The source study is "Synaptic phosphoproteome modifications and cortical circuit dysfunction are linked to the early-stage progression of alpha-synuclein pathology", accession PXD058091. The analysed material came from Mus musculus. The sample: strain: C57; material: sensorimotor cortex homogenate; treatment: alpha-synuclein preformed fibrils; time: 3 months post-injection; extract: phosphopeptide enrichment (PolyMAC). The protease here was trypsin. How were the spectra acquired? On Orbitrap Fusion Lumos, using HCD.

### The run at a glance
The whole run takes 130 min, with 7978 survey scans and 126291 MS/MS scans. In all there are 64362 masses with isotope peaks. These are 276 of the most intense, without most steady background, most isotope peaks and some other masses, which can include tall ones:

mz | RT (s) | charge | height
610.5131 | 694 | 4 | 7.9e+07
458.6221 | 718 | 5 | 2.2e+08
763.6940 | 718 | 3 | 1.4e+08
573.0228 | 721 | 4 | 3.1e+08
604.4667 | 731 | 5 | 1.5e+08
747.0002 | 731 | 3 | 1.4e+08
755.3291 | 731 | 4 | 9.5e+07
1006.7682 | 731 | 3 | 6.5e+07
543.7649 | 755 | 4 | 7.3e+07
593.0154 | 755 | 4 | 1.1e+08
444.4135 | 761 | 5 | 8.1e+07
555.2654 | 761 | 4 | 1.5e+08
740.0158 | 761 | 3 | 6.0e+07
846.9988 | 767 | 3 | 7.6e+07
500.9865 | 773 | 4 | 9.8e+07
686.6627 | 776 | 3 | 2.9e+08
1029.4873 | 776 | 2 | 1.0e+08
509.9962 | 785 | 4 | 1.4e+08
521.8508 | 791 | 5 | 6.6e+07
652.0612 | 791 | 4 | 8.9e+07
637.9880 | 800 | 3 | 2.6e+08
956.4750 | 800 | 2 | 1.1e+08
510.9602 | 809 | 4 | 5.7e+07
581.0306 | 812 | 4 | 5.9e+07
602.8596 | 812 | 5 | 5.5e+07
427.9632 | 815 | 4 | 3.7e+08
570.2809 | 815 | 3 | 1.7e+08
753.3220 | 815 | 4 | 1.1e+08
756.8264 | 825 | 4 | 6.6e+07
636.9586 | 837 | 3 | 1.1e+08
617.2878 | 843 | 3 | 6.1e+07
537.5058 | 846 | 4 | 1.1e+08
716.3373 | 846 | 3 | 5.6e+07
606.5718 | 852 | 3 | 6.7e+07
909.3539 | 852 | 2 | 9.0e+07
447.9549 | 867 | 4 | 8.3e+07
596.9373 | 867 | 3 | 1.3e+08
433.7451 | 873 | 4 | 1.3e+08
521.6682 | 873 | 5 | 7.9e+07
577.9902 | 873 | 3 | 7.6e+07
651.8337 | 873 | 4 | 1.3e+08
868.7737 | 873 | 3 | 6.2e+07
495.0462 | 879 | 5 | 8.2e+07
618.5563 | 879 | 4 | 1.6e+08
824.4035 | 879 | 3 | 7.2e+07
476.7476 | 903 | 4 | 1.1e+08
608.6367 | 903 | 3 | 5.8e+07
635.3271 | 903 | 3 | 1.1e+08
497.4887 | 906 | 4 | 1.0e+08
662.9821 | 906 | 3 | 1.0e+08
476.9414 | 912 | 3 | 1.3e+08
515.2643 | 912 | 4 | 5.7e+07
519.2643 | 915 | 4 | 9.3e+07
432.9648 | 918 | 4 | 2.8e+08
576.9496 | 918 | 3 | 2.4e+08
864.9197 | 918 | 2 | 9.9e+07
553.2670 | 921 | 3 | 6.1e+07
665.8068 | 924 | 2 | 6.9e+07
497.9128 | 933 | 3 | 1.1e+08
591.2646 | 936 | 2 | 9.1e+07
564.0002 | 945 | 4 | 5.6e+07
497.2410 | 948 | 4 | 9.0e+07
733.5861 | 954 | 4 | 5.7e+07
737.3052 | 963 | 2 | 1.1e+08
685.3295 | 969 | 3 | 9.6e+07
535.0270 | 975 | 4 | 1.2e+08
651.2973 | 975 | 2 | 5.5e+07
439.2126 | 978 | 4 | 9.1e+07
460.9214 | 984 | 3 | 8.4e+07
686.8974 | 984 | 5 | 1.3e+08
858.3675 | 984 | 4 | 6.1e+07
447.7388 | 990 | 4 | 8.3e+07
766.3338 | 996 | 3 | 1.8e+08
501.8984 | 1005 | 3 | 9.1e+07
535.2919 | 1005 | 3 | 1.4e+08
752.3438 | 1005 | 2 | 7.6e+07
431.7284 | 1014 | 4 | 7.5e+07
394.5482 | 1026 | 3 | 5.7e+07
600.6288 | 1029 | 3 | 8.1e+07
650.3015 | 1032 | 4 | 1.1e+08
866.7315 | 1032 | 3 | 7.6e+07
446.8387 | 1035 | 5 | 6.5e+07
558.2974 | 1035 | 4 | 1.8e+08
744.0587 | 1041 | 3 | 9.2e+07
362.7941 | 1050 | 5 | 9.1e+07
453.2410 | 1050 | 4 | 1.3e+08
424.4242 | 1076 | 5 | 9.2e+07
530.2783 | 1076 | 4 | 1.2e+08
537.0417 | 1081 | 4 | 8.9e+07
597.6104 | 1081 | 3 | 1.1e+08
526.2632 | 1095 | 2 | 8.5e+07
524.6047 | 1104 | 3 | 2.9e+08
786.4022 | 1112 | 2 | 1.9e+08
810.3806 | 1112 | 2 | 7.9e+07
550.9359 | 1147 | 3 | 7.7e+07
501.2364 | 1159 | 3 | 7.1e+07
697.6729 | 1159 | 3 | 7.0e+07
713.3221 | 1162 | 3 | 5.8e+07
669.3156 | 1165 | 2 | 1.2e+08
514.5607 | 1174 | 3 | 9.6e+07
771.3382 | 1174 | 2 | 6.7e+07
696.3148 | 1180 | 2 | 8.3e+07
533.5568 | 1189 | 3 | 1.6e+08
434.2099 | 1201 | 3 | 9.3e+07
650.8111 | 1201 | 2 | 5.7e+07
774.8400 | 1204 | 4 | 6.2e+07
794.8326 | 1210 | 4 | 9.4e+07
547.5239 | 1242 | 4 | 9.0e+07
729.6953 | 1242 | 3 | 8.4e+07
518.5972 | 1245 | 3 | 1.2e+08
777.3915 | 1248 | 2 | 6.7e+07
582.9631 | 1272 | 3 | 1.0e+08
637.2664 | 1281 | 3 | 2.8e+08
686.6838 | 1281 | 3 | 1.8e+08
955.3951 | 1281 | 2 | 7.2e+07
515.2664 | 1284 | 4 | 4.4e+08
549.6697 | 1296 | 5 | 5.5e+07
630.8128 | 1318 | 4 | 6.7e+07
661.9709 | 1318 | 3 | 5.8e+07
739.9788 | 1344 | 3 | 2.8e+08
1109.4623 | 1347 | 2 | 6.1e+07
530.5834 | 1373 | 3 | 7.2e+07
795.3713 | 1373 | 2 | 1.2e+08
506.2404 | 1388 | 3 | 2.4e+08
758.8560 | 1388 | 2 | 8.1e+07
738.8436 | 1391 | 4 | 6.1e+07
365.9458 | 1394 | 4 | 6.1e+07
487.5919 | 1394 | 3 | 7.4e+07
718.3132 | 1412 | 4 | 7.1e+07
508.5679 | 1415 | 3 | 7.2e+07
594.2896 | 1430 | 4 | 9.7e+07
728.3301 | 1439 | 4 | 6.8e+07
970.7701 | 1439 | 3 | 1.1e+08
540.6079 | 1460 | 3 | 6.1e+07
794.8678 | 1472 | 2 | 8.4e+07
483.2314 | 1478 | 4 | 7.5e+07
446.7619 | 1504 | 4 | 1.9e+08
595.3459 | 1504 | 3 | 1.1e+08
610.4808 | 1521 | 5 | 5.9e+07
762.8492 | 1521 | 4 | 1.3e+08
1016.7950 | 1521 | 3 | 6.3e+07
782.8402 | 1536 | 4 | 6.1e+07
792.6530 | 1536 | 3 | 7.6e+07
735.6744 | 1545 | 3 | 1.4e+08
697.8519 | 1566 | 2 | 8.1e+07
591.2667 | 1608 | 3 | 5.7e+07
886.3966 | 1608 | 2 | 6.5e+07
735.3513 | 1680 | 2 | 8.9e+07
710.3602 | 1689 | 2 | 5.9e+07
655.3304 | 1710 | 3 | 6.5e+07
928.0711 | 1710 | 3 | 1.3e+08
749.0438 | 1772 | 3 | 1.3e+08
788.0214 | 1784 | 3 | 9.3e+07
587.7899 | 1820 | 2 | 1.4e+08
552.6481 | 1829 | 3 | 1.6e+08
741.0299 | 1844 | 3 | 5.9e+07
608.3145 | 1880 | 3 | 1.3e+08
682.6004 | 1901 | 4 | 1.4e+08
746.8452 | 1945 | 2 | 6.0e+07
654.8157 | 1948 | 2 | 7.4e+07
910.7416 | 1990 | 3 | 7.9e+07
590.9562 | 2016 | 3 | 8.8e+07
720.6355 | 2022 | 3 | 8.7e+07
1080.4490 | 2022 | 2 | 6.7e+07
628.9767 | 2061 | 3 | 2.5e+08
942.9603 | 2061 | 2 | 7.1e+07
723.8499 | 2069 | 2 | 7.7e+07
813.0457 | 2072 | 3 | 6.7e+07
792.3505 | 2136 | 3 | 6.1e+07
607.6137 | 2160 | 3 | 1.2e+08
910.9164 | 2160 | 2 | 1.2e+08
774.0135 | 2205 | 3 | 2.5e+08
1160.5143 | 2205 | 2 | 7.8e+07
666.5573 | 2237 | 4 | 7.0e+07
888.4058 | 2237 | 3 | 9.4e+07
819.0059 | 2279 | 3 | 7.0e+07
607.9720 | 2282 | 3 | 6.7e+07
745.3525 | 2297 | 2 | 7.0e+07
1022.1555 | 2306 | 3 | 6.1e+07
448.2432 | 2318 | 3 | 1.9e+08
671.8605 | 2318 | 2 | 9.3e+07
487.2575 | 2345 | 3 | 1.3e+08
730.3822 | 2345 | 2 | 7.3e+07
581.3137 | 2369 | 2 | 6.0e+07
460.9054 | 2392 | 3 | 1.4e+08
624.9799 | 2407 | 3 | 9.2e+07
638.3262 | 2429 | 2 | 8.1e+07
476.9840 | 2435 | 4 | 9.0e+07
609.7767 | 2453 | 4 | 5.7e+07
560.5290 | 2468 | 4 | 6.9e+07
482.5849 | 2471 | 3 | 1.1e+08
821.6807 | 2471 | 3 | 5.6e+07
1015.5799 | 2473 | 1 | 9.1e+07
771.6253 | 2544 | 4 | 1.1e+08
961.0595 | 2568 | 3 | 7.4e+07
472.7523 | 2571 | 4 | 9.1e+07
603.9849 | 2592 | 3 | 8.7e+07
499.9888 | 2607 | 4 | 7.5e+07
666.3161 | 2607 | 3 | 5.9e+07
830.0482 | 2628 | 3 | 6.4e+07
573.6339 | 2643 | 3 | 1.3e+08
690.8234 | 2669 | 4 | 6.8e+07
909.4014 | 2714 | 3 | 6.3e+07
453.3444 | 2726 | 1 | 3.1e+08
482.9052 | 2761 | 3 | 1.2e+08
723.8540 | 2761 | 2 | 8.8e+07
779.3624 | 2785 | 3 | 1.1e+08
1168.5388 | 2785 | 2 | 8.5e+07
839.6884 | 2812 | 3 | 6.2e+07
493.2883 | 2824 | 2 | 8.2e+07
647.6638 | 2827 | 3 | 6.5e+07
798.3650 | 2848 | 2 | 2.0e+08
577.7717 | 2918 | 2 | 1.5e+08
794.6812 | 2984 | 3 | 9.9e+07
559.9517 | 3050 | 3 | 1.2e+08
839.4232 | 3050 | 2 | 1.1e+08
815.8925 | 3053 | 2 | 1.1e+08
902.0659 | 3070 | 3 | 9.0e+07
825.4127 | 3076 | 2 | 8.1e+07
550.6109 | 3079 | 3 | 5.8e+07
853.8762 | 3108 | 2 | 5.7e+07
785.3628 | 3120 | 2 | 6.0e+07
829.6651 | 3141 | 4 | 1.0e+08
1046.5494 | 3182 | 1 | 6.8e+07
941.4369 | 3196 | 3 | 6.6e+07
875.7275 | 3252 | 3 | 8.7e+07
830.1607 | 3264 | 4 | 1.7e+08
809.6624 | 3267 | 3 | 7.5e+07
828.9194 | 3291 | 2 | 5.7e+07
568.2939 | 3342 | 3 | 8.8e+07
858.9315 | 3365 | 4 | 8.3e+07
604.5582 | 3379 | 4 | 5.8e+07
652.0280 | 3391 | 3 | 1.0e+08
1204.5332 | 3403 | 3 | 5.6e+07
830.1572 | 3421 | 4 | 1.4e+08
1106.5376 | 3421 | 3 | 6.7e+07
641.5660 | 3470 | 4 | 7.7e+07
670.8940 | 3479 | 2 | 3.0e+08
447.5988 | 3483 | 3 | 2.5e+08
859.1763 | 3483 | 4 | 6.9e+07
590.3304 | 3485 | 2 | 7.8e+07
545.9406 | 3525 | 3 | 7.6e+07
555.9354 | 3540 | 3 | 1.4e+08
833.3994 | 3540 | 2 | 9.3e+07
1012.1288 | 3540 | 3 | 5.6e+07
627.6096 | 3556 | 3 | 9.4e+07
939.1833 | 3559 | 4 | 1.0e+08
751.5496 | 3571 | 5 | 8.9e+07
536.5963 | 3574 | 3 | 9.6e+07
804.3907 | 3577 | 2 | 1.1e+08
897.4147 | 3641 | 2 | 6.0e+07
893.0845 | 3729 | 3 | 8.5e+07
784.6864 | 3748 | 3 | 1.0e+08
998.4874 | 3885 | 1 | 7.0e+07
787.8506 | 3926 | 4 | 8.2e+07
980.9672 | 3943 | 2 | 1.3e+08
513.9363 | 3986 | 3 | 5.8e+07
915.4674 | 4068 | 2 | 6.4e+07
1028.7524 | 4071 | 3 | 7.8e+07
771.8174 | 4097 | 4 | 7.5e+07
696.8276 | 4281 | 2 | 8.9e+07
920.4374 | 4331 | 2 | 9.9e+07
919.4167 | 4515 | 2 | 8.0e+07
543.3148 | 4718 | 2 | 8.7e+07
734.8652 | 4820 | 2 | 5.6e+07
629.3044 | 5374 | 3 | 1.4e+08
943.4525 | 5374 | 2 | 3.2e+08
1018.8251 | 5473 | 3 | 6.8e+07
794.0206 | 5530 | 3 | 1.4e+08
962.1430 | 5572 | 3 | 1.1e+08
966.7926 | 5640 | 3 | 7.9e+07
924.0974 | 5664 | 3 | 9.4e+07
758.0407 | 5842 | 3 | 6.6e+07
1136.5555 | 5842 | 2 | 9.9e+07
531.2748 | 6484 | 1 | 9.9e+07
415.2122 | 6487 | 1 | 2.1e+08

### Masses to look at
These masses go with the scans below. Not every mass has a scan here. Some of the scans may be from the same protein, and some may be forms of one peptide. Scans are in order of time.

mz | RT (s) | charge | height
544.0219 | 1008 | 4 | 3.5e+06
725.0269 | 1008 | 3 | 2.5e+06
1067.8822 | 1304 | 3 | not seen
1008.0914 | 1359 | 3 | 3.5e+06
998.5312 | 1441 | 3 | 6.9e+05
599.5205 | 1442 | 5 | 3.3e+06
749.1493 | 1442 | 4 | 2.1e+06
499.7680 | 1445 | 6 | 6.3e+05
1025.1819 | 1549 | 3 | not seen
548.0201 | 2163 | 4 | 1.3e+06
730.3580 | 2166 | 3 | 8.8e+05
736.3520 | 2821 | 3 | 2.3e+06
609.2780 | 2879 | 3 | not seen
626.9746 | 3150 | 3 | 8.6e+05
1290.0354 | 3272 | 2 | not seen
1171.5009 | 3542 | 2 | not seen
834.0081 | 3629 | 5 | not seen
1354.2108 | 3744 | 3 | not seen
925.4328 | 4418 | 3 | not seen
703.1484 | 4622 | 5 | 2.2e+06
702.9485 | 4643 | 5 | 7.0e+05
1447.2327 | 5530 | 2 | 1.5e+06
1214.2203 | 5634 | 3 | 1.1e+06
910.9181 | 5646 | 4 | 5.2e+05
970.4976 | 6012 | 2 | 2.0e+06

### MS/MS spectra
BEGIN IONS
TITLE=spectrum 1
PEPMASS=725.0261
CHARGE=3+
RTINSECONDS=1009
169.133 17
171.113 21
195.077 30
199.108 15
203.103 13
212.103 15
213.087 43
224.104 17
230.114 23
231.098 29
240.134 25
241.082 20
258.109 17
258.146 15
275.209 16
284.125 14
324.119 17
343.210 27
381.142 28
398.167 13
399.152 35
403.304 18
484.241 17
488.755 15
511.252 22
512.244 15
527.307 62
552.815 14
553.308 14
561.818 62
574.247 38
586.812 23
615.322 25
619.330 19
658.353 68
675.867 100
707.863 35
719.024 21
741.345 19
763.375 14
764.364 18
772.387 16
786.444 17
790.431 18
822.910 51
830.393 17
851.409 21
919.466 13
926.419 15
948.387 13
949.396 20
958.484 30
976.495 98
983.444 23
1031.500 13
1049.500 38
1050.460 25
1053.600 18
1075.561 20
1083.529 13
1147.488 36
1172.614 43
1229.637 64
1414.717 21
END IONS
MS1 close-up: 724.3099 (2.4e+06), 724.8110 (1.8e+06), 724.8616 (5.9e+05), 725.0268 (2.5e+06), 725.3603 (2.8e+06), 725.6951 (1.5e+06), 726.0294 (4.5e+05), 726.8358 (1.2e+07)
Fragment annotation: y2 275.21 | y3 403.30 | y6 790.43 | y7 919.47 | y8 976.50 | y8(2+) 488.76 | y9 1075.56 | y10 1172.61 | y10(2+) 586.81 | y11 1229.64 | y11(2+) 615.32 | y13 1414.72 | y13(2+) 707.86 | y14(2+) 772.39 | y15(2+) 822.91 | y18(2+) 958.48 | b2 258.11 | y14-18(2+) 763.38 | b2-17 241.08 | b4-18 398.17 | b4-17 399.15 | b5-18 511.25 | b7-18 741.35 | b9-18 926.42 | b10-18 983.44 | a2 230.11 | precursor-18(3+) 719.02 | internal-GI 171.11 | internal-ET-28 203.10 | internal-ET-18 213.09 | internal-ET 231.10 | internal-EK-18 240.13 | internal-EK 258.15
Sequences that fit:
1) QETGITEGQGPVGEEEEKKK (prob. 0.99)
Protein: Density-regulated protein (Denr, Q9CQJ6)

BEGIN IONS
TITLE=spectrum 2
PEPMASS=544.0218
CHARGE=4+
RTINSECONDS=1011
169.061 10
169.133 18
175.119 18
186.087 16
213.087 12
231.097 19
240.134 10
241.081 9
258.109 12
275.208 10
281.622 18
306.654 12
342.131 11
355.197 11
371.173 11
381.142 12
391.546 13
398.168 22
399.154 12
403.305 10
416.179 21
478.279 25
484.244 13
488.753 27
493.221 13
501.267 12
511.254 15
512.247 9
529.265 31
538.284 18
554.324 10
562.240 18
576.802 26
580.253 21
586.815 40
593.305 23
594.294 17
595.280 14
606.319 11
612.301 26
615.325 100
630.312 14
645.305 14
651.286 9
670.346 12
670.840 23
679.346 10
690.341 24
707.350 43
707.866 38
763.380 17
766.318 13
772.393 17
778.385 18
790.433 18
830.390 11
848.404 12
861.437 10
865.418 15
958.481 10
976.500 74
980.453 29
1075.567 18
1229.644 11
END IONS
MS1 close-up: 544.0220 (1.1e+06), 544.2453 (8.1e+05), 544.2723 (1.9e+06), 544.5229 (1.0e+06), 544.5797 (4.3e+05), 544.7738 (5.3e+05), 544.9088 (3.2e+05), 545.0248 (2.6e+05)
The same neutral mass as scan 1, at another charge and at about the same time. The peaks in common include scan 1's y8(2+), y9, y10(2+), y11, y11(2+), y13(2+), y14(2+) and y18(2+).
Fragment annotation: y2 275.21 | y3 403.31 | y6 790.43 | y8 976.50 | y8(2+) 488.75 | y9 1075.57 | y9(2+) 538.28 | y10(2+) 586.82 | y10(3+) 391.55 | y11 1229.64 | y11(2+) 615.33 | y13(2+) 707.87 | y14(2+) 772.39 | y18(2+) 958.48 | b2 258.11 | b4 416.18 | b5 529.27 | b6 630.31 | y11-18(2+) 606.32 | y12-18(2+) 670.35 | y12-17(2+) 670.84 | y14-18(2+) 763.38 | b2-17 241.08 | b3-17 342.13 | b4-18 398.17 | b4-17 399.15 | b5-18 511.25 | b6-18 612.30 | a5 501.27 | internal-GQ 186.09 | internal-ET-18 213.09 | internal-ET 231.10
Sequences that fit:
1) QETGITEGQGPVGEEEEKKK (prob. 0.99)
Protein: Density-regulated protein (Denr, Q9CQJ6)

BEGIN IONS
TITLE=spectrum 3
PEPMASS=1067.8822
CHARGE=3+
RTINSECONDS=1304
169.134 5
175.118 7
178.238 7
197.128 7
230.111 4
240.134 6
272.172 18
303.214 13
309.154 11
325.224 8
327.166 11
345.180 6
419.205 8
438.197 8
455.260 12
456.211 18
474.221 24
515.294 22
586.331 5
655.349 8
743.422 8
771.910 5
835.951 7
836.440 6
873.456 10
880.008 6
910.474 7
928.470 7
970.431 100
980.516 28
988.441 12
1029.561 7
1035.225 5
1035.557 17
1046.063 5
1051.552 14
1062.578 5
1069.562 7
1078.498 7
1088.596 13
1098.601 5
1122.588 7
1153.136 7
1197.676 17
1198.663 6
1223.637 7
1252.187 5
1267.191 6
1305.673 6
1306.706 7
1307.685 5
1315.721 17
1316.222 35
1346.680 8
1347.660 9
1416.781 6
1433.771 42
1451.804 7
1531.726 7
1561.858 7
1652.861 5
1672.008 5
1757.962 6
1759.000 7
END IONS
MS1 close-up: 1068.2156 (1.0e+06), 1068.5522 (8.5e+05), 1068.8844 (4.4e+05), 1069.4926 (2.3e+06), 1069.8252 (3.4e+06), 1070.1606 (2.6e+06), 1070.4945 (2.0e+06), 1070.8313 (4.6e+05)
Fragment annotation: y2 303.21 | y4 515.29 | y9 1078.50 | b3 345.18 | b4 474.22 | b8 928.47 | b12 1346.68 | b14(2+) 771.91 | b15(2+) 835.95 | b20(2+) 1062.58 | y6-98 655.35 | y9-98 980.52 | y10-98 1051.55 | y11-98 1122.59 | y12-98 1223.64 | y14-98 1433.77 | y15-98 1561.86 | y21-98(2+) 1088.60 | y24-98(2+) 1267.19 | y24-17(2+) 1307.69 | y25-98(2+) 1315.72 | b3-18 327.17 | b4-18 456.21 | b8-18 910.47 | b15-18 1652.86 | b24-17(2+) 1252.19 | precursor-98(3+) 1035.23 | internal-PV-28 169.13 | internal-PV 197.13 | internal-AAP 240.13 | internal-PVK 325.22 | internal-PSPH 419.21 | internal-PTQK 455.26 | precursor-98(3+) M+1 1035.56 | y25-98(2+) M+1 1316.22
Sequences that fit:
1) ESKEPTQKPSPHPVKPLTAAPVEAS(ph)PDRK (prob. 0.99)
Protein: Rab11 family-interacting protein 5 (Rab11fip5, Q8R361)

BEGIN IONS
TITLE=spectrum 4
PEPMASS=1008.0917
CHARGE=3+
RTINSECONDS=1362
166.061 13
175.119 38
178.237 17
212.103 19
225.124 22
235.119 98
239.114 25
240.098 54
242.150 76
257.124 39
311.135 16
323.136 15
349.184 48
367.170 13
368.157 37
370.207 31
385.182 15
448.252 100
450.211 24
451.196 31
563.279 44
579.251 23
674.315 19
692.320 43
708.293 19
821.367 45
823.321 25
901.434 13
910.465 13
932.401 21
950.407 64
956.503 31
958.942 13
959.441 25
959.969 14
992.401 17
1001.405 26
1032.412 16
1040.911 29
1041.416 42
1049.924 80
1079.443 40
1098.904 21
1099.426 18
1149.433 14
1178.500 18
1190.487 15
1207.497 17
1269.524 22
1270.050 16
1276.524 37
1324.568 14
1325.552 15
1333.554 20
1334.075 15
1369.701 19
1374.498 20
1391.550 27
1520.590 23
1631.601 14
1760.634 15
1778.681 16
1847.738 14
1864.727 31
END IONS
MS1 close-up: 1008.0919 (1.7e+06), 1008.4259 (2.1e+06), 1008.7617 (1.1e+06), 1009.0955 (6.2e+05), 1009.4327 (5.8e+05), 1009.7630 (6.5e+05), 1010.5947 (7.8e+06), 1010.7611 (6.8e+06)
Fragment annotation: y1 175.12 | y3 349.18 | y4 448.25 | y5 563.28 | y6 692.32 | y7 821.37 | y8 950.41 | y9 1079.44 | y10 1207.50 | y11 1374.50 | y18(2+) 1098.90 | b2 242.15 | b3 370.21 | y6-18 674.32 | y8-18 932.40 | y10-17 1190.49 | y11-98 1276.52 | y12-98 1391.55 | y13-98 1520.59 | y16-98 1864.73 | y17-98(2+) 1001.41 | y18-98(2+) 1049.92 | y21-98(2+) 1178.50 | b2-17 225.12 | internal-PH 235.12 | internal-QQ 257.12 | internal-QQQ 385.18 | internal-PHSQ 450.21 | internal-PHSQE 579.25 | internal-PHSQEE 708.29
Sequences that fit:
1) IQQQAGTVPHSQEEDS(ph)QEEEEDVSSR (prob. 0.98)
Protein: Transmembrane protein 51 (Tmem51, Q99LG1)

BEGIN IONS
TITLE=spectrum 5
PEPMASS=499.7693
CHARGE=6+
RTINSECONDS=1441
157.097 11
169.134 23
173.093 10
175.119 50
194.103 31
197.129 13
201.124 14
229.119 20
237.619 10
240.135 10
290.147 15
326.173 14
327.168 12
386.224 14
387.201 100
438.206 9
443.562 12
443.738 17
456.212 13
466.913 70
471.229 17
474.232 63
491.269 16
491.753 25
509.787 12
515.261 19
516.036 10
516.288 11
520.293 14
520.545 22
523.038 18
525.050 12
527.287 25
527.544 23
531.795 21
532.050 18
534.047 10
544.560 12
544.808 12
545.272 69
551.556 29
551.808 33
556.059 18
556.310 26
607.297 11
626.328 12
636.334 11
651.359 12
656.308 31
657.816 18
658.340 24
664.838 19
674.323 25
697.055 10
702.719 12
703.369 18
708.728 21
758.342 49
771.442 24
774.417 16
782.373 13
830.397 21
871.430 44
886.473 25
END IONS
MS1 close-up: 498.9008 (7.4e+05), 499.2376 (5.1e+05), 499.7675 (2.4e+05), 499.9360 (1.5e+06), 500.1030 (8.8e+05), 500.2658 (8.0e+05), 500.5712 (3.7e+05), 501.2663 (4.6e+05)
Fragment annotation: y1 175.12 | y2 290.15 | y3 387.20 | y3(2+) 194.10 | y4 474.23 | y4(2+) 237.62 | y5 545.27 | y6 674.32 | b3(2+) 173.09 | b20(3+) 708.73 | y6-18 656.31 | b3-18 327.17 | b4-18 456.21 | b7-18 782.37 | b12-18(2+) 664.84 | internal-AAP 240.14 | internal-PVE 326.17
Sequences that fit:
1) ESKEPTQKPSPHPVKPLTAAPVEASPDR (prob. 0.90)
Protein: Rab11 family-interacting protein 5 (Rab11fip5, Q8R361)

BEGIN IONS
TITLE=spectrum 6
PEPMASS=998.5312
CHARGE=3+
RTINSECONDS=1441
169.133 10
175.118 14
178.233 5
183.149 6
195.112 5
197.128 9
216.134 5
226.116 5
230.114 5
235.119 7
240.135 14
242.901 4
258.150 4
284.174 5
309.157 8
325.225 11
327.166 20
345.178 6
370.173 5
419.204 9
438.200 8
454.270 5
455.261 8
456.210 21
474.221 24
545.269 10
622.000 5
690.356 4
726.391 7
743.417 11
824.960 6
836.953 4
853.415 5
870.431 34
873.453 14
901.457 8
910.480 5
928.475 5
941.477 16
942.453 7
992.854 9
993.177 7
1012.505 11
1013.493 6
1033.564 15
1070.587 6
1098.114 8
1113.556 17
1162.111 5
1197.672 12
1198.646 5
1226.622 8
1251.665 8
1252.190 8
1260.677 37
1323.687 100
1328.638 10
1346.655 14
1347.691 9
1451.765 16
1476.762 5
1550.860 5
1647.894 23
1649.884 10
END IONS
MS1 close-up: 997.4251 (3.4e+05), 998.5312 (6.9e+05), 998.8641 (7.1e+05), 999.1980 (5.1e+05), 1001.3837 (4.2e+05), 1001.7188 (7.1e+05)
Against scan 3, this peptide measures about 208.05 Da lighter. Shared peaks include that scan's b3, b4, b8 and b12. Shifted by that mass: that scan's y9 to 870.43 (y8 here).
Fragment annotation: y1 175.12 | y5 545.27 | y8 870.43 | y9 941.48 | y10 1012.51 | y11 1113.56 | y12 1226.62 | y13 1323.69 | y14 1451.77 | y14(2+) 726.39 | y15 1550.86 | y16 1647.89 | y20(2+) 1033.56 | b3 345.18 | b4 474.22 | b8 928.48 | b12 1346.66 | b24(2+) 1260.68 | y3-17 370.17 | y8-17 853.42 | y24-17(2+) 1252.19 | b3-18 327.17 | b4-18 456.21 | b8-18 910.48 | b12-18 1328.64 | b24-18(2+) 1251.67 | precursor-17(3+) 992.85 | internal-PV-28 169.13 | internal-PV 197.13 | internal-SK 216.13 | internal-TQ 230.11 | internal-PH 235.12 | internal-AAP 240.14 | internal-PVK 325.23 | internal-PSPH 419.20 | internal-PTQK 455.26
Sequences that fit:
1) ESKEPTQKPSPHPVKPLTAAPVEASPDR (prob. 0.99)
Protein: Rab11 family-interacting protein 5 (Rab11fip5, Q8R361)

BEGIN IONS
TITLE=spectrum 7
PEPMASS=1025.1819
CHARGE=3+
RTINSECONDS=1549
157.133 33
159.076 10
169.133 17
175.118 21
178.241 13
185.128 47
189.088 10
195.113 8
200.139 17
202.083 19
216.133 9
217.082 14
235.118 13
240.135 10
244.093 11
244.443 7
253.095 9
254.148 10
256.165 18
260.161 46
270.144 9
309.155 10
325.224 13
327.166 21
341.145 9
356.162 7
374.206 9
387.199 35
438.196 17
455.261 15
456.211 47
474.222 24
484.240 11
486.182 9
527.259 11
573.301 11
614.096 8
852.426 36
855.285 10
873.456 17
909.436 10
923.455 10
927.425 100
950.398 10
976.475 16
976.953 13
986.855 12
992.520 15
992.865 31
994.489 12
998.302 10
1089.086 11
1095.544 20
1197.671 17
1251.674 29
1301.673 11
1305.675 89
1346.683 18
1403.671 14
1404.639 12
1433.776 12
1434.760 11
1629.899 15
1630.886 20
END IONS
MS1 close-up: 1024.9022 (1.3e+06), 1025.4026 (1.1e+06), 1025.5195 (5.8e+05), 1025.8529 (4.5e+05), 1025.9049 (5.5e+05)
Against scan 6, this peptide measures about 79.95 Da heavier. Recurring here: scan 6's b4, b12 and y1. Shifted by that mass: that scan's y8 to 950.40.
Fragment annotation: y1 175.12 | y3 387.20 | y8 950.40 | y13 1403.67 | b2 217.08 | b4 474.22 | b12 1346.68 | y5-98 527.26 | y8-98 852.43 | y9-98 923.46 | y10-98 994.49 | y13-98 1305.68 | y14-98 1433.78 | y16-98 1629.90 | b3-18 327.17 | b4-18 456.21 | b10-17 1095.54 | b24-18(2+) 1251.67 | a2 189.09 | precursor-98(3+) 992.52 | internal-AAP 240.14 | internal-PVK 325.22 | internal-PTQK 455.26
Sequences that fit:
1) ESKEPTQKPSPHPVKPLTAAPVEAS(ph)PDR (prob. 0.90)
Protein: Rab11 family-interacting protein 5 (Rab11fip5, Q8R361)

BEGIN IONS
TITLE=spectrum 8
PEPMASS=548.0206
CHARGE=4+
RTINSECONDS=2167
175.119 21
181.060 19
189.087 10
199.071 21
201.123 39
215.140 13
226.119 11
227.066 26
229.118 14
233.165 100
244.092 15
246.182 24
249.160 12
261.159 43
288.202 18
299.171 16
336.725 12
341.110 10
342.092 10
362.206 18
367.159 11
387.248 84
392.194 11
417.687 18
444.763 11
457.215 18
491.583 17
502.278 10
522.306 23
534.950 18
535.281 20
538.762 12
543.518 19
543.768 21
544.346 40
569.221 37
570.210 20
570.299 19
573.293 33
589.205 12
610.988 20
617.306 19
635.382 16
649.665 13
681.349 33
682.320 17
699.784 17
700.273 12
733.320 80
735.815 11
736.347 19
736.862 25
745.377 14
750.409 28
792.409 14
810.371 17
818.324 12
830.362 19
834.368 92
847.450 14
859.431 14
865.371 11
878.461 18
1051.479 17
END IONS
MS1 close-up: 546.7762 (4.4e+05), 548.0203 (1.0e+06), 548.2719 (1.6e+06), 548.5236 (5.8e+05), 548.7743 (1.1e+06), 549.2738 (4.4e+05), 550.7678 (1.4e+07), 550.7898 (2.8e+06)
Fragment annotation: y2 246.18 | y5 544.35 | y6(2+) 336.73 | y7(2+) 387.25 | y8(2+) 444.76 | y9(2+) 502.28 | y11(2+) 617.31 | y12(2+) 681.35 | y13(2+) 745.38 | y14(3+) 534.95 | y15(2+) 859.43 | y15(3+) 573.29 | y16(3+) 610.99 | b2 244.09 | y13-17(2+) 736.86 | b2-17 227.07 | b3-18 341.11 | b3-17 342.09 | b5-18 569.22 | b5-17 570.21 | b7-18 810.37 | b12-18(2+) 699.78 | b12-17(2+) 700.27 | precursor-18(4+) 543.52 | precursor-17(4+) 543.77 | internal-NAL 299.17 | y14(3+) M+1 535.28
Sequences that fit:
1) QDDLDLQKDDDDTKNALVK (prob. 0.99)
Protein: Telomeric repeat-binding factor 2-interacting protein 1 (Terf2ip, Q91VL8)

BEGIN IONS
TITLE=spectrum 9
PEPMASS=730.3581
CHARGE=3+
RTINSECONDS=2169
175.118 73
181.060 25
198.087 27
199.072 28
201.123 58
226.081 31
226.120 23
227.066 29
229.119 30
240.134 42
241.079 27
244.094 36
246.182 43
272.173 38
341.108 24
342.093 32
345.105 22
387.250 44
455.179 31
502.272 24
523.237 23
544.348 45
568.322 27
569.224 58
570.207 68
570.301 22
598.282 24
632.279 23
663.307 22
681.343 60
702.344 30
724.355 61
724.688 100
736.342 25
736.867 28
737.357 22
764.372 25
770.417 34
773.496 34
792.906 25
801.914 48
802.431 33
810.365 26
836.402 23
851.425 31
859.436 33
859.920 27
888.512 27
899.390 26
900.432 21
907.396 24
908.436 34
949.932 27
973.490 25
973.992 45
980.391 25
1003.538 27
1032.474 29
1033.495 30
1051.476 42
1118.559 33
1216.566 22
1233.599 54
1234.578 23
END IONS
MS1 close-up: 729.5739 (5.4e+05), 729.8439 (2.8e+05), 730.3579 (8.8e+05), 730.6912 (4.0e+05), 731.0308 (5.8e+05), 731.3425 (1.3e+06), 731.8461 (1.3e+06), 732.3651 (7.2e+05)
The same neutral mass as scan 8, in a different charge state and at about the same time. The peaks in common include scan 8's b2, y2, y5, y7(2+), y9(2+), y12(2+) and y15(2+).
Fragment annotation: y2 246.18 | y5 544.35 | y7 773.50 | y7(2+) 387.25 | y8 888.51 | y9 1003.54 | y9(2+) 502.27 | y10 1118.56 | y11 1233.60 | y12(2+) 681.34 | y14(2+) 801.91 | y15(2+) 859.44 | y17(2+) 973.49 | b2 244.09 | y11-17 1216.57 | y13-17(2+) 736.87 | y14-18(2+) 792.91 | b2-18 226.08 | b2-17 227.07 | b3-18 341.11 | b3-17 342.09 | b4-17 455.18 | b5-18 569.22 | b5-17 570.21 | b7-18 810.37 | b16-17(2+) 907.40 | precursor-18(3+) 724.36 | precursor-17(3+) 724.69 | internal-DL-28 201.12 | internal-DL 229.12 | y17(2+) M+1 973.99
Sequences that fit:
1) QDDLDLQKDDDDTKNALVK (prob. 0.99)
Protein: Telomeric repeat-binding factor 2-interacting protein 1 (Terf2ip, Q91VL8)

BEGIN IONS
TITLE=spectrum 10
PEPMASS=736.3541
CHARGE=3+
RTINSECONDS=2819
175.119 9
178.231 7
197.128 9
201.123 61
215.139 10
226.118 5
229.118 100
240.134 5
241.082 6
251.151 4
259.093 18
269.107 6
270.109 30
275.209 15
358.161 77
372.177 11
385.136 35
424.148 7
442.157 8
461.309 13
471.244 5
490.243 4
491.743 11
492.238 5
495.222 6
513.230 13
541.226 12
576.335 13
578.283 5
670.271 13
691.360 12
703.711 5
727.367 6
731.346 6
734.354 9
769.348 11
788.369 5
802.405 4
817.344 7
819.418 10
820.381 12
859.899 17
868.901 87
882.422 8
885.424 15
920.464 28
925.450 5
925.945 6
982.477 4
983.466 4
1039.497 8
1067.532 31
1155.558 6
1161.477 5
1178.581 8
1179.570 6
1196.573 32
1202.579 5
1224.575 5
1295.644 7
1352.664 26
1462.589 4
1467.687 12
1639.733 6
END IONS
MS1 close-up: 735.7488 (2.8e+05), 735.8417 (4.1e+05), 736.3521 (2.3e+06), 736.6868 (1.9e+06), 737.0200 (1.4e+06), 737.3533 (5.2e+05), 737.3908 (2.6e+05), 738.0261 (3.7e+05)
Fragment annotation: y2 275.21 | y4 461.31 | y5 576.34 | y6 691.36 | y7 819.42 | y8 920.46 | y9 1067.53 | y10 1196.57 | y11 1295.64 | y12 1352.66 | y13 1467.69 | y13(2+) 734.35 | y15 1639.73 | y15(2+) 820.38 | y16(2+) 868.90 | y17(2+) 925.45 | b2 229.12 | b3 358.16 | b4 471.24 | y7-17 802.41 | y10-18 1178.58 | y16-18(2+) 859.90 | a2 201.12 | internal-EE-18 241.08 | internal-EE 259.09 | internal-PGD 270.11 | internal-EEL 372.18 | internal-PGDN(deam) 385.14 | internal-PGDN(deam)G 442.16 | internal-PGDN(deam)GV 541.23 | y17(2+) M+1 925.95
Sequences that fit:
1) VEELPGDN(deam)GVEFTQDDSVKK (prob. 0.99)
Protein: F-box only protein 2 (Fbxo2, Q80UW2)

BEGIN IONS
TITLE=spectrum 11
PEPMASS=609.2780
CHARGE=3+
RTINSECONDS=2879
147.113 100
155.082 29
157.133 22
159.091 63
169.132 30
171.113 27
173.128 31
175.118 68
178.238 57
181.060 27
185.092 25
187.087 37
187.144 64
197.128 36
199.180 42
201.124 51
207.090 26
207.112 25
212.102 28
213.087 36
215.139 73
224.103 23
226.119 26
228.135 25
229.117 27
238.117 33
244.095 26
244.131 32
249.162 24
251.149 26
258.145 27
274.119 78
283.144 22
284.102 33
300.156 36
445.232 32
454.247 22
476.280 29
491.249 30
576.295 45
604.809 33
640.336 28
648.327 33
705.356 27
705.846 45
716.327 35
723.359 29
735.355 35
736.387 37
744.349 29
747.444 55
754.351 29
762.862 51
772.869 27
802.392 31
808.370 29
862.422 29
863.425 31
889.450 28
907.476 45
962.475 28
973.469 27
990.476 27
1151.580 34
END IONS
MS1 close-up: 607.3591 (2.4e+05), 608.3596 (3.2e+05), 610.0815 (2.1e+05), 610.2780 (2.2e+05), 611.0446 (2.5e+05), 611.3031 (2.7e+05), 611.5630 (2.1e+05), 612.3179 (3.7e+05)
Fragment annotation: y1 147.11 | y4 476.28 | y7 747.44 | y8 907.48 | y10 1151.58 | y10(2+) 576.30 | y11(2+) 604.81 | y12(2+) 648.33 | y13(2+) 705.36 | y14(2+) 762.86 | y8-18 889.45 | y8-18(2+) 445.23 | y14-17(2+) 754.35 | b2-18 284.10 | a2 274.12 | imm(W) 159.09
Sequences that fit:
1) DWDNSGPFC(cam)GTISNKK (prob. 0.99)
Protein: Isoform Alpha of Protein PALS2 (Pals2, Q9JLB0-2) (or a close relative)

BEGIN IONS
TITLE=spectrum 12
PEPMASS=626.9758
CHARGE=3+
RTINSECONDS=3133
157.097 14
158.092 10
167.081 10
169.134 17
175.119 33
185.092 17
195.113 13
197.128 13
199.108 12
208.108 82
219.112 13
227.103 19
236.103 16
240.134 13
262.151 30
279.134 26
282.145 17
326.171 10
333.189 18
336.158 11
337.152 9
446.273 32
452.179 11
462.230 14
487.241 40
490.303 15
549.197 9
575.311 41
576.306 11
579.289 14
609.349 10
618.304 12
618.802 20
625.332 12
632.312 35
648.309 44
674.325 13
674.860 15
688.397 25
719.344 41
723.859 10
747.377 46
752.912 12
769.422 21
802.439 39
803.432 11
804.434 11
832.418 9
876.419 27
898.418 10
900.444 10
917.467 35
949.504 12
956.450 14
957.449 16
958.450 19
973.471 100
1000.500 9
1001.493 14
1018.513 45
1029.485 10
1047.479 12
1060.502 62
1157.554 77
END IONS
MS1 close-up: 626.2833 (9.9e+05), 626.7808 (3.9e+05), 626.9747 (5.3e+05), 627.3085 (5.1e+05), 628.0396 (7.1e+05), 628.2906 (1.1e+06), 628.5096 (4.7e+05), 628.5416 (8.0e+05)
Fragment annotation: y1 175.12 | y6 632.31 | y7 719.34 | y8 832.42 | y14(2+) 769.42 | b9 1047.48 | y1-17 158.09 | b8-18 900.44 | b9-98 949.50 | b9-18 1029.49 | b11-98(2+) 575.31
Sequences that fit:
1) SSS(ph)PIRLPEISGGQTNR (prob. 0.55)
2) S(ph)SSPIRLPEISGGQTNR (prob. 0.20)
3) SS(ph)SPIRLPEISGGQTNR (prob. 0.15)
Same sequence; the site is what is uncertain.
Protein: 1-phosphatidylinositol 3-phosphate 5-kinase (Pikfyve, Q9Z1T6)

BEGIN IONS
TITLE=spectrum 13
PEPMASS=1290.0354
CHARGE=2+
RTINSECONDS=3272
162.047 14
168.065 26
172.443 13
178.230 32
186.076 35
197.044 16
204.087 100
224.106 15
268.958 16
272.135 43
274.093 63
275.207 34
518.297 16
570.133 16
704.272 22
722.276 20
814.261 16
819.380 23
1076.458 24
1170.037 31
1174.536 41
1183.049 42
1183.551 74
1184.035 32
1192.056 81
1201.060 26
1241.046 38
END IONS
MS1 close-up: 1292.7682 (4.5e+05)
Fragment annotation: y2 275.21 | y5 518.30 | y8 819.38 | b2 272.14 | b6-98 722.28
Sequences that fit:
1) RDS(ph)LTS(ph)PEDELGAEVGDEAGDKK picked at isotope +1 (prob. 0.30)
2) RDSLT(ph)S(ph)PEDELGAEVGDEAGDKK picked at isotope +1 (prob. 0.25)
Same sequence; the site is what is uncertain.
Protein: Protein FAM171A2 (Fam171a2, A2A699), if the peptide is right

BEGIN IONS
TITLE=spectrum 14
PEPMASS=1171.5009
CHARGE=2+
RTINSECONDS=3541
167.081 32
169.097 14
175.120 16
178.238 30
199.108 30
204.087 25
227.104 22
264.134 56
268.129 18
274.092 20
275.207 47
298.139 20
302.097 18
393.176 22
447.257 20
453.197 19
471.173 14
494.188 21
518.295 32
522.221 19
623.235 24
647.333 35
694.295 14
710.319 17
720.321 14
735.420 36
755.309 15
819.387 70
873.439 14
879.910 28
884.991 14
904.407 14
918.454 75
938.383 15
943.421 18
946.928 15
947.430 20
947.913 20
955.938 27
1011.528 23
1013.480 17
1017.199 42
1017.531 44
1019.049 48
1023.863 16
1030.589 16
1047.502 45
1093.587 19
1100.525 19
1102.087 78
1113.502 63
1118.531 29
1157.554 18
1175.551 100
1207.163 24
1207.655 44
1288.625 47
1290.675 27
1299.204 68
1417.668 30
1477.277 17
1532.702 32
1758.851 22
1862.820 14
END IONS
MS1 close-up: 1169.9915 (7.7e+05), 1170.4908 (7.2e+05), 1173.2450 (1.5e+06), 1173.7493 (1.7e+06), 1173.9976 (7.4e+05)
Fragment annotation: y2 275.21 | y4 447.26 | y5 518.30 | y6 647.33 | y8 819.39 | y9 918.45 | y10 1047.50 | y11 1118.53 | y12 1175.55 | y13 1288.63 | y14 1417.67 | y15 1532.70 | y17(2+) 879.91 | y11-18 1100.53 | y12-18 1157.55 | b3-18 298.14 | internal-GDE 302.10 | internal-PEDE 471.17
Sequences that fit:
1) DSLT(ph)SPEDELGAEVGDEAGDKK (prob. 0.40)
2) DS(ph)LTSPEDELGAEVGDEAGDKK (prob. 0.30)
3) DSLTS(ph)PEDELGAEVGDEAGDKK (prob. 0.30)
Same sequence; the site is what is uncertain.
Protein: Protein FAM171A2 (Fam171a2, A2A699)

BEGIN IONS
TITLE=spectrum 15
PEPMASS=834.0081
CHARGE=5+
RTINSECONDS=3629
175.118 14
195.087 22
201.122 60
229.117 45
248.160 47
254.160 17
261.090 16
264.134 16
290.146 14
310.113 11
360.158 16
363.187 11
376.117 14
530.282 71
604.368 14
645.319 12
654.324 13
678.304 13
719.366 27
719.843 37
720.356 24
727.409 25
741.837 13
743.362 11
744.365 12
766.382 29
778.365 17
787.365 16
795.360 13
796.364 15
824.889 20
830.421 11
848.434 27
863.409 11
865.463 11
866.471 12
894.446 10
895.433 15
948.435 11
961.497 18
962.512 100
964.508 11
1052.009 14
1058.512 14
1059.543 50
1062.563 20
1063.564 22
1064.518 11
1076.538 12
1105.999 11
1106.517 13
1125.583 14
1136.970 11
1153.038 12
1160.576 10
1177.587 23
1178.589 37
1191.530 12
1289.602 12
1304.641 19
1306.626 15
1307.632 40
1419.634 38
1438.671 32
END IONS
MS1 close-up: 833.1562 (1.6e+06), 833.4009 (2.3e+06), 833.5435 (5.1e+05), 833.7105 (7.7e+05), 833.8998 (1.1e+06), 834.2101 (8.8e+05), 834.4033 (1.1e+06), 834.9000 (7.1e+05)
Fragment annotation: y1 175.12 | y6 766.38 | y7 865.46 | y8 962.51 | y9 1059.54 | y9(2+) 530.28 | y37(3+) 1304.64 | b2 254.16 | b9(3+) 360.16 | y7-17 848.43 | b6-98(2+) 363.19 | b13-98(2+) 678.30 | b15-98(2+) 778.37 | b28-18(2+) 1438.67 | y7 M+1 866.47
Sequences that fit:
1) RPHHS(ph)QPASAC(cam)GSLSPASQTSPPSPPPPLVPPVPEDLHR picked at isotope +1 (prob. 0.35)
2) RPHHSQPAS(ph)AC(cam)GSLSPASQTSPPSPPPPLVPPVPEDLHR picked at isotope +1 (prob. 0.30)
3) RPHHSQPASAC(cam)GS(ph)LSPASQTSPPSPPPPLVPPVPEDLHR picked at isotope +1 (prob. 0.10)
Same sequence; the site is what is uncertain.
Protein: Sorbin and SH3 domain containing 1 (Sorbs1, A0A5F8MPJ2), if the peptide is right

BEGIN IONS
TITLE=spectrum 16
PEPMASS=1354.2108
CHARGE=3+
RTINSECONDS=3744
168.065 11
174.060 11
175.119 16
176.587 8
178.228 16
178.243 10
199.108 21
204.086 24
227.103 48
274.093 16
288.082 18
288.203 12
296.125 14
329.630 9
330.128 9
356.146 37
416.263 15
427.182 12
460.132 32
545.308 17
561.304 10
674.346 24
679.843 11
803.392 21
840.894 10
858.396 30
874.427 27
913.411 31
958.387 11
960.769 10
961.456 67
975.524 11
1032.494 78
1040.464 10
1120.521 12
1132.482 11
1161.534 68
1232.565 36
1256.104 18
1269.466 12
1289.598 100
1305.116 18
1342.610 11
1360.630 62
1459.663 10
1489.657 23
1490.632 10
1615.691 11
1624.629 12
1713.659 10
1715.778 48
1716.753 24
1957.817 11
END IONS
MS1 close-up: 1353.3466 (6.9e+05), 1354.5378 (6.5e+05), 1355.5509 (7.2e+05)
Fragment annotation: y1 175.12 | y2 288.20 | y3 416.26 | y4 545.31 | y5 674.35 | y6 803.39 | y7 874.43 | y8 961.46 | y9 1032.49 | y10 1161.53 | y11 1232.57 | y12 1289.60 | y13 1360.63 | y14 1489.66 | y16 1715.78 | y16(2+) 858.40 | b1 174.06 | b12 1269.47 | b15 1624.63 | y13-18 1342.61 | y17-18(2+) 913.41 | internal-PE-28 199.11 | internal-PE 227.10 | internal-DGD 288.08 | internal-EEA 330.13 | internal-PEE 356.15 | internal-PEEA 427.18
Sequences that fit:
1) (ac)-MDGDGDPESVSHPEEAS(ph)PEEQPEEAGAEASAEEEQLR (prob. 0.95)
Protein: F-box only protein 2 (Fbxo2, Q80UW2)

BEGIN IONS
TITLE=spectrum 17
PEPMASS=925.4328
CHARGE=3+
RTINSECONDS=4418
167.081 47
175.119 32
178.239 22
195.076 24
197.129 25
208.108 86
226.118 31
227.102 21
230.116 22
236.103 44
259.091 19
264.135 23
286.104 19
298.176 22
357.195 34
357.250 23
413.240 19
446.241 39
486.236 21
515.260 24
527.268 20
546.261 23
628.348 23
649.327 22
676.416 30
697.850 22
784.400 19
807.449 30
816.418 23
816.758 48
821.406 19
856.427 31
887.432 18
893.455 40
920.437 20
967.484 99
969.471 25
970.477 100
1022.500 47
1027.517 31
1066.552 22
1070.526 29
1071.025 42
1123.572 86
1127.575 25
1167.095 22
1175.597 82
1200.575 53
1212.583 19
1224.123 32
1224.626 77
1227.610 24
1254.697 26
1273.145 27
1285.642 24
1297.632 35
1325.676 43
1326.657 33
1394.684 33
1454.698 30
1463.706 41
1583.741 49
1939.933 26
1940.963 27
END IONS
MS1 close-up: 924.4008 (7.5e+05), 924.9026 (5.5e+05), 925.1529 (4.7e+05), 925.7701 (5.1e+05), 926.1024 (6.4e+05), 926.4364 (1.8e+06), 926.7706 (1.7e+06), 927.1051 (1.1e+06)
Fragment annotation: y3 357.25 | y5 676.42 | y6 807.45 | y7 967.48 | y8 1066.55 | y9 1123.57 | y10 1224.63 | y11 1325.68 | y12 1454.70 | y13 1583.74 | y14(2+) 856.43 | y16 1939.93 | y16(2+) 970.48 | y18(2+) 1070.53 | y20(2+) 1175.60 | y21(2+) 1224.12 | y21(3+) 816.42 | y20-17(2+) 1167.10 | internal-PLS 298.18 | internal-PMK 357.20 | internal-PMKE 486.24 | y21(3+) M+1 816.76 | y18(2+) M+1 1071.03
Sequences that fit:
1) C(cam)S(ph)PPLSLPMKEETTGVC(cam)MYRPIK (prob. 0.99)
Protein: Erythrocyte membrane protein band 4.1 like 4b (Epb41l4b, A2ALK6)

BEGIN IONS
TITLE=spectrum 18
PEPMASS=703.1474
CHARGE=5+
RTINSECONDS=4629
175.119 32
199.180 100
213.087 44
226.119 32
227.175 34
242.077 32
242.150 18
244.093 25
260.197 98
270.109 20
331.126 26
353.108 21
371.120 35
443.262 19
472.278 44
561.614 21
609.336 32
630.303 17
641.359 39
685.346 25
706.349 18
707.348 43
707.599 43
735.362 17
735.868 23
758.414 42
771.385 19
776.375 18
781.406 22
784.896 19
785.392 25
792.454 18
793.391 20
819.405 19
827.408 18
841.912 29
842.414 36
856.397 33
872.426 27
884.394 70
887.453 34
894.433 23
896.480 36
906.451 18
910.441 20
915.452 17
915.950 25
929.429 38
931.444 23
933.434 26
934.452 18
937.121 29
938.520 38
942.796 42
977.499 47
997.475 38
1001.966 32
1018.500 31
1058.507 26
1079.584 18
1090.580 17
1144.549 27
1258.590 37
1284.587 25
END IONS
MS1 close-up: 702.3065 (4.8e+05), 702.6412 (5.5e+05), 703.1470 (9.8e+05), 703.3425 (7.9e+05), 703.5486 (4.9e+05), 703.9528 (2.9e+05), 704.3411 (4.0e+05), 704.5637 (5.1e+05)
Fragment annotation: y2 260.20 | y4 472.28 | y5 609.34 | y7 884.39 | y8 997.48 | y9 1144.55 | y10 1258.59 | y16(2+) 933.43 | y17(2+) 1001.97 | y18(2+) 1058.51 | y21(3+) 819.41 | y24(3+) 910.44 | y25(3+) 942.80 | b2 227.18 | b7 685.35 | y6-18 706.35 | a2 199.18 | internal-GAP 226.12 | internal-PDG 270.11 | internal-QDS 331.13 | y6-18 M+1 707.35
Sequences that fit:
1) LLQDSGAPDGTLNIIHGQHDAVNFIC(cam)DHPDIK picked at isotope +1 (prob. 0.70)
2) LLQDSGAPDGTLN(deam)IIHGQHDAVNFIC(cam)DHPDIK (prob. 0.15)
Either deamidation, or the instrument picked a heavier isotope.
Protein: Methylmalonate-semialdehyde/malonate-semialdehyde dehydrogenase [acylating], mitochondrial (Aldh6a1, Q9EQ20)

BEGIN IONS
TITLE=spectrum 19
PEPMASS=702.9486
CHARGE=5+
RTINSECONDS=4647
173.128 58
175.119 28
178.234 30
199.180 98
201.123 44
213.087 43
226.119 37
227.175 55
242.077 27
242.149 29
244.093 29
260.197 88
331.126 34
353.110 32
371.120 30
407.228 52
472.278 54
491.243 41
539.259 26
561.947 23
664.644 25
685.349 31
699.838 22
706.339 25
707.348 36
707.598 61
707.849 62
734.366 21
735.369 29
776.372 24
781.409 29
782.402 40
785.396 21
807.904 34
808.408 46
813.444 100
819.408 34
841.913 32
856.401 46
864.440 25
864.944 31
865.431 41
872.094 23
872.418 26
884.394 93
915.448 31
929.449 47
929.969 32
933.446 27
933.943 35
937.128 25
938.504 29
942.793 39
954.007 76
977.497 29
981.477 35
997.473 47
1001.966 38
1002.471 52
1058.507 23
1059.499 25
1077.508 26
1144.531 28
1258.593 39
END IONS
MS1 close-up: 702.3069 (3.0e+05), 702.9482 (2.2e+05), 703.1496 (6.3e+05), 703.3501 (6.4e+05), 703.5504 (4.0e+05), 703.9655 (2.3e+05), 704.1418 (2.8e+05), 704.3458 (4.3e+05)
Fragment annotation: y2 260.20 | y4 472.28 | y7 884.39 | y8 997.47 | y9 1144.53 | y10 1258.59 | y16(2+) 933.45 | y17(2+) 1001.97 | y18(2+) 1058.51 | y21(3+) 819.41 | y23(3+) 872.09 | y25(3+) 942.79 | b2 227.18 | b7 685.35 | b8 782.40 | y6-18 706.34 | y6-17 707.35 | a2 199.18 | internal-GAP 226.12 | internal-QDS 331.13 | y16(2+) M+1 933.94 | y17(2+) M+1 1002.47
Sequences that fit:
1) LLQDSGAPDGTLNIIHGQHDAVNFIC(cam)DHPDIK (prob. 0.90)
Protein: Methylmalonate-semialdehyde/malonate-semialdehyde dehydrogenase [acylating], mitochondrial (Aldh6a1, Q9EQ20)

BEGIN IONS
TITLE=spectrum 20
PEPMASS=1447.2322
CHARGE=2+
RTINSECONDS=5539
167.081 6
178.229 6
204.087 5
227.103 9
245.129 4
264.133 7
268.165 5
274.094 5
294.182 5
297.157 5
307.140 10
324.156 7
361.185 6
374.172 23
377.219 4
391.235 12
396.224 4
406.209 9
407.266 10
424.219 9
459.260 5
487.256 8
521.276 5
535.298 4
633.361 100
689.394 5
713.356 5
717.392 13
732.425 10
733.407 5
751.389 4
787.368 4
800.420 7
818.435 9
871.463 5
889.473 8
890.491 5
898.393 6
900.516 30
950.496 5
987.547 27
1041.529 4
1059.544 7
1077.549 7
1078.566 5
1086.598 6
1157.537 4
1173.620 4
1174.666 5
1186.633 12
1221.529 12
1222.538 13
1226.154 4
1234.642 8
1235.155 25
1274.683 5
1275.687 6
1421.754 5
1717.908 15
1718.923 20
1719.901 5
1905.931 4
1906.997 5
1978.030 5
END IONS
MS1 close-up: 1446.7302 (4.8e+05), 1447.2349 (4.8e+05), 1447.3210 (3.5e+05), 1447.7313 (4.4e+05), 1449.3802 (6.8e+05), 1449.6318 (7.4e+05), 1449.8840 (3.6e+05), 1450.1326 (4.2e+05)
Fragment annotation: y3 407.27 | y5 633.36 | y6 732.43 | y8 900.52 | y9 987.55 | y10 1086.60 | y12 1274.68 | y13 1421.75 | y16 1717.91 | y24(2+) 1234.64 | b19 1905.93 | y24-17(2+) 1226.15 | b5-98 424.22 | b6-98 521.28 | b8-98 717.39 | b9-98 818.44 | b9-18 898.39 | b10-98 889.47 | b12-98 1077.55 | b12-18 1157.54 | internal-PE 227.10 | internal-PAV 268.17 | internal-PPV 294.18 | internal-PAQ 297.16 | internal-PEF 374.17 | internal-PPPV 391.24 | internal-PEFL 487.26 | y24(2+) M+1 1235.16 | y12 M+1 1275.69 | y16 M+1 1718.92
Sequences that fit:
1) VSAS(ph)PPPVTASTPAQFTSVSPAVPEFLK picked at isotope +1 (prob. 0.90)
2) VS(ph)ASPPPVTASTPAQFTSVSPAVPEFLK picked at isotope +1 (prob. 0.10)
Same sequence; the site is what is uncertain.
Protein: Myocardin-related transcription factor B (Mrtfb, P59759)

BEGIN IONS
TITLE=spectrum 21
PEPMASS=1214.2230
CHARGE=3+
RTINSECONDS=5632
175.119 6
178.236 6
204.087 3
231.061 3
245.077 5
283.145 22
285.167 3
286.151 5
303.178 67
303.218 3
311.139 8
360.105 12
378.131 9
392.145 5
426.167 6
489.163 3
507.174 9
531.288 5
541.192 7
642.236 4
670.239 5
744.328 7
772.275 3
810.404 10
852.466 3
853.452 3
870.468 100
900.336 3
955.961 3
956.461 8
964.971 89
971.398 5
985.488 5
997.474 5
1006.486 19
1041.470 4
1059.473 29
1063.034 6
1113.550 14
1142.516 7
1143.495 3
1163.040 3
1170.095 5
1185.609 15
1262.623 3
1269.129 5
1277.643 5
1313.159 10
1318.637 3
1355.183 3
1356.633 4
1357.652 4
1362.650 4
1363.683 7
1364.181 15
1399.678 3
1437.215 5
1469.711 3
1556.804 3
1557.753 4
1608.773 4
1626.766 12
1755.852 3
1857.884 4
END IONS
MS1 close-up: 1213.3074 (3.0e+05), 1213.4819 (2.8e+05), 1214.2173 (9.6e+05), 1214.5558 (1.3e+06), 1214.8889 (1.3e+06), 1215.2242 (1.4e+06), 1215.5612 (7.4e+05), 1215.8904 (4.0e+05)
Fragment annotation: y1 175.12 | y2 303.18 | y4 531.29 | y7 870.47 | y8 985.49 | y10 1185.61 | y13(2+) 810.40 | y16(2+) 964.97 | b2 311.14 | b3 426.17 | b4 541.19 | b5 670.24 | y2-18 285.17 | y2-17 286.15 | y7-18 852.47 | y16-18(2+) 955.96 | y16-17(2+) 956.46 | y17-98(2+) 1006.49 | y18-98(2+) 1063.03 | y19-98(2+) 1113.55 | y20-98(2+) 1170.10 | y22-98(2+) 1277.64 | y23-98(2+) 1313.16 | y24-98(2+) 1363.68 | y25-98(2+) 1437.22 | b7-18 900.34 | a2 283.15 | a5 642.24 | internal-DD 231.06 | internal-DE 245.08 | internal-DDE 360.11 | internal-FDD 378.13 | internal-DEF 392.15 | internal-FDDE 507.17 | internal-PPDRYD 744.33 | y24-98(2+) M+1 1364.18
Sequences that fit:
1) YFDDEFTAQSITIT(ph)PPDRYDSLDPLELDQR (prob. 0.99)
Protein: RAC-beta serine/threonine-protein kinase (Akt2, Q60823)

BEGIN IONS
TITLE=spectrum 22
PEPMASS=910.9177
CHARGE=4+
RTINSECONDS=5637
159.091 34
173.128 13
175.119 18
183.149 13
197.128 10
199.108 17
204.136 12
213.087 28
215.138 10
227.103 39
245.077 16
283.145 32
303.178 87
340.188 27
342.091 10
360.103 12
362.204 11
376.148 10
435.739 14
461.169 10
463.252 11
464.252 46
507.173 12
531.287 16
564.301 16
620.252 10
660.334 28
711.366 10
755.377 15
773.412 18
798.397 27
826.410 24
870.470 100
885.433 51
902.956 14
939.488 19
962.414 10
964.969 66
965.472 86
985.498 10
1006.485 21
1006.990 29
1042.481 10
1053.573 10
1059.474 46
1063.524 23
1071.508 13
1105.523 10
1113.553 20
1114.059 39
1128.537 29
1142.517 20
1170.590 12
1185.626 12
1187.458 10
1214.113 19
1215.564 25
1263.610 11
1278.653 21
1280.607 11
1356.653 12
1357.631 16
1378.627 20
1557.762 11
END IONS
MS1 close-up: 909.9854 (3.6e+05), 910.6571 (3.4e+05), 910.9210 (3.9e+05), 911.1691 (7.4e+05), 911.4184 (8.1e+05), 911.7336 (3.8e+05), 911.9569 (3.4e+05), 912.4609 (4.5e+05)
The same neutral mass as scan 21, at another charge and at about the same time. Shared peaks include that scan's y1, y2, y4, y7, y8, y10 and y16(2+).
Fragment annotation: y1 175.12 | y2 303.18 | y4 531.29 | y5 660.33 | y6 773.41 | y7 870.47 | y7(2+) 435.74 | y8 985.50 | y10 1185.63 | y16(2+) 964.97 | y17-98(2+) 1006.49 | y19-98(2+) 1113.55 | b10-17 1187.46 | a2 283.15 | internal-PLE 340.19 | internal-DDE-18 342.09 | internal-DDE 360.10 | internal-FDDE 507.17 | y16(2+) M+1 965.47 | y17-98(2+) M+1 1006.99 | y19-98(2+) M+1 1114.06
Sequences that fit:
1) YFDDEFTAQSITIT(ph)PPDRYDSLDPLELDQR (prob. 0.85)
Protein: RAC-beta serine/threonine-protein kinase (Akt2, Q60823)

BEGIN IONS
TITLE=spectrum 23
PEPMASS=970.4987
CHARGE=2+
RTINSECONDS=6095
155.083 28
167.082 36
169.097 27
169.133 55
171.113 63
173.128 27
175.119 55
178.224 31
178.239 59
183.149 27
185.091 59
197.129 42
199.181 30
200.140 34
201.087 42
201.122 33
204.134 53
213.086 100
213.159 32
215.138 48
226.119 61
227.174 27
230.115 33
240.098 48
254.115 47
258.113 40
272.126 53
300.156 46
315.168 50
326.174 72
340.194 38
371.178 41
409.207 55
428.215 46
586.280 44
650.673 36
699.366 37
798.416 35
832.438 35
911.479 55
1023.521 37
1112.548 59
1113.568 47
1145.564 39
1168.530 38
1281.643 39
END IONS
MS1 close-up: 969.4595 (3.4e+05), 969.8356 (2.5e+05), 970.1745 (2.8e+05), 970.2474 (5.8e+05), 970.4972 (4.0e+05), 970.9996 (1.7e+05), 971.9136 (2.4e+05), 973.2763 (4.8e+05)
Fragment annotation: none made
Sequences that fit: unidentified

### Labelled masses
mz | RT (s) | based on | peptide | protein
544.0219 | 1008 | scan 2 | QETGITEGQGPVGEEEEKKK | Denr
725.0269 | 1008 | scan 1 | QETGITEGQGPVGEEEEKKK | Denr
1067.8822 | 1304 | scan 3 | ESKEPTQKPSPHPVKPLTAAPVEAS(ph)PDRK | Rab11fip5
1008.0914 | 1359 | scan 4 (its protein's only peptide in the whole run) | IQQQAGTVPHSQEEDS(ph)QEEEEDVSSR | Tmem51 (rests on one peptide)
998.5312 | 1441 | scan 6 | ESKEPTQKPSPHPVKPLTAAPVEASPDR | Rab11fip5
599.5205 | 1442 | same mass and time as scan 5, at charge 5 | ESKEPTQKPSPHPVKPLTAAPVEASPDR | Rab11fip5
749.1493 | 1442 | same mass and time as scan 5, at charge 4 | ESKEPTQKPSPHPVKPLTAAPVEASPDR | Rab11fip5
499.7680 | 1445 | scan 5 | ESKEPTQKPSPHPVKPLTAAPVEASPDR | Rab11fip5
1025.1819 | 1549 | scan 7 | ESKEPTQKPSPHPVKPLTAAPVEAS(ph)PDR | Rab11fip5
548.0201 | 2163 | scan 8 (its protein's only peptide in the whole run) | QDDLDLQKDDDDTKNALVK | Terf2ip (rests on one peptide)
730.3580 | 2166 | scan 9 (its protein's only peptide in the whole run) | QDDLDLQKDDDDTKNALVK | Terf2ip (rests on one peptide)
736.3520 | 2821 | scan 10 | VEELPGDN(deam)GVEFTQDDSVKK | Fbxo2
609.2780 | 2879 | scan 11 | DWDNSGPFC(cam)GTISNKK | Pals2 (or a close relative)
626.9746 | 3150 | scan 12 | SSS(ph)PIRLPEISGGQTNR (site uncertain) | Pikfyve
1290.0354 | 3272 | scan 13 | RDS(ph)LTS(ph)PEDELGAEVGDEAGDKK picked at isotope +1 (only a guess) | Fam171a2, if the peptide is right
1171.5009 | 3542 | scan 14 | DSLT(ph)SPEDELGAEVGDEAGDKK (site uncertain) | Fam171a2
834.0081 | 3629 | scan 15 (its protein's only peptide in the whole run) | RPHHS(ph)QPASAC(cam)GSLSPASQTSPPSPPPPLVPPVPEDLHR picked at isotope +1 (only a guess) | Sorbs1, if the peptide is right (rests on one peptide)
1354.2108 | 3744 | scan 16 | (ac)-MDGDGDPESVSHPEEAS(ph)PEEQPEEAGAEASAEEEQLR | Fbxo2
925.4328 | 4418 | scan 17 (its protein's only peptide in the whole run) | C(cam)S(ph)PPLSLPMKEETTGVC(cam)MYRPIK | Epb41l4b (rests on one peptide)
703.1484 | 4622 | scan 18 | LLQDSGAPDGTLNIIHGQHDAVNFIC(cam)DHPDIK picked at isotope +1 (uncertain) | Aldh6a1
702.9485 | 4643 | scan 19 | LLQDSGAPDGTLNIIHGQHDAVNFIC(cam)DHPDIK | Aldh6a1
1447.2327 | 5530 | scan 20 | VSAS(ph)PPPVTASTPAQFTSVSPAVPEFLK picked at isotope +1 (site uncertain) | Mrtfb
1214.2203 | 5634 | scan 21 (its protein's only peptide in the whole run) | YFDDEFTAQSITIT(ph)PPDRYDSLDPLELDQR | Akt2 (rests on one peptide)
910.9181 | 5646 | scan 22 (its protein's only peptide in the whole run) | YFDDEFTAQSITIT(ph)PPDRYDSLDPLELDQR | Akt2 (rests on one peptide)
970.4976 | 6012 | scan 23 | unlabelled | -

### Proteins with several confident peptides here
- Scans 3, 5, 6 and 7: 2 peptides of Rab11 family-interacting protein 5 (Rab11fip5, Q8R361). These scans cover residues 506-534 of its 645 residues.
- Scans 10 and 16: 2 peptides of F-box only protein 2 (Fbxo2, Q80UW2). These scans cover residues 1-37 and 152-171 of its 297 residues.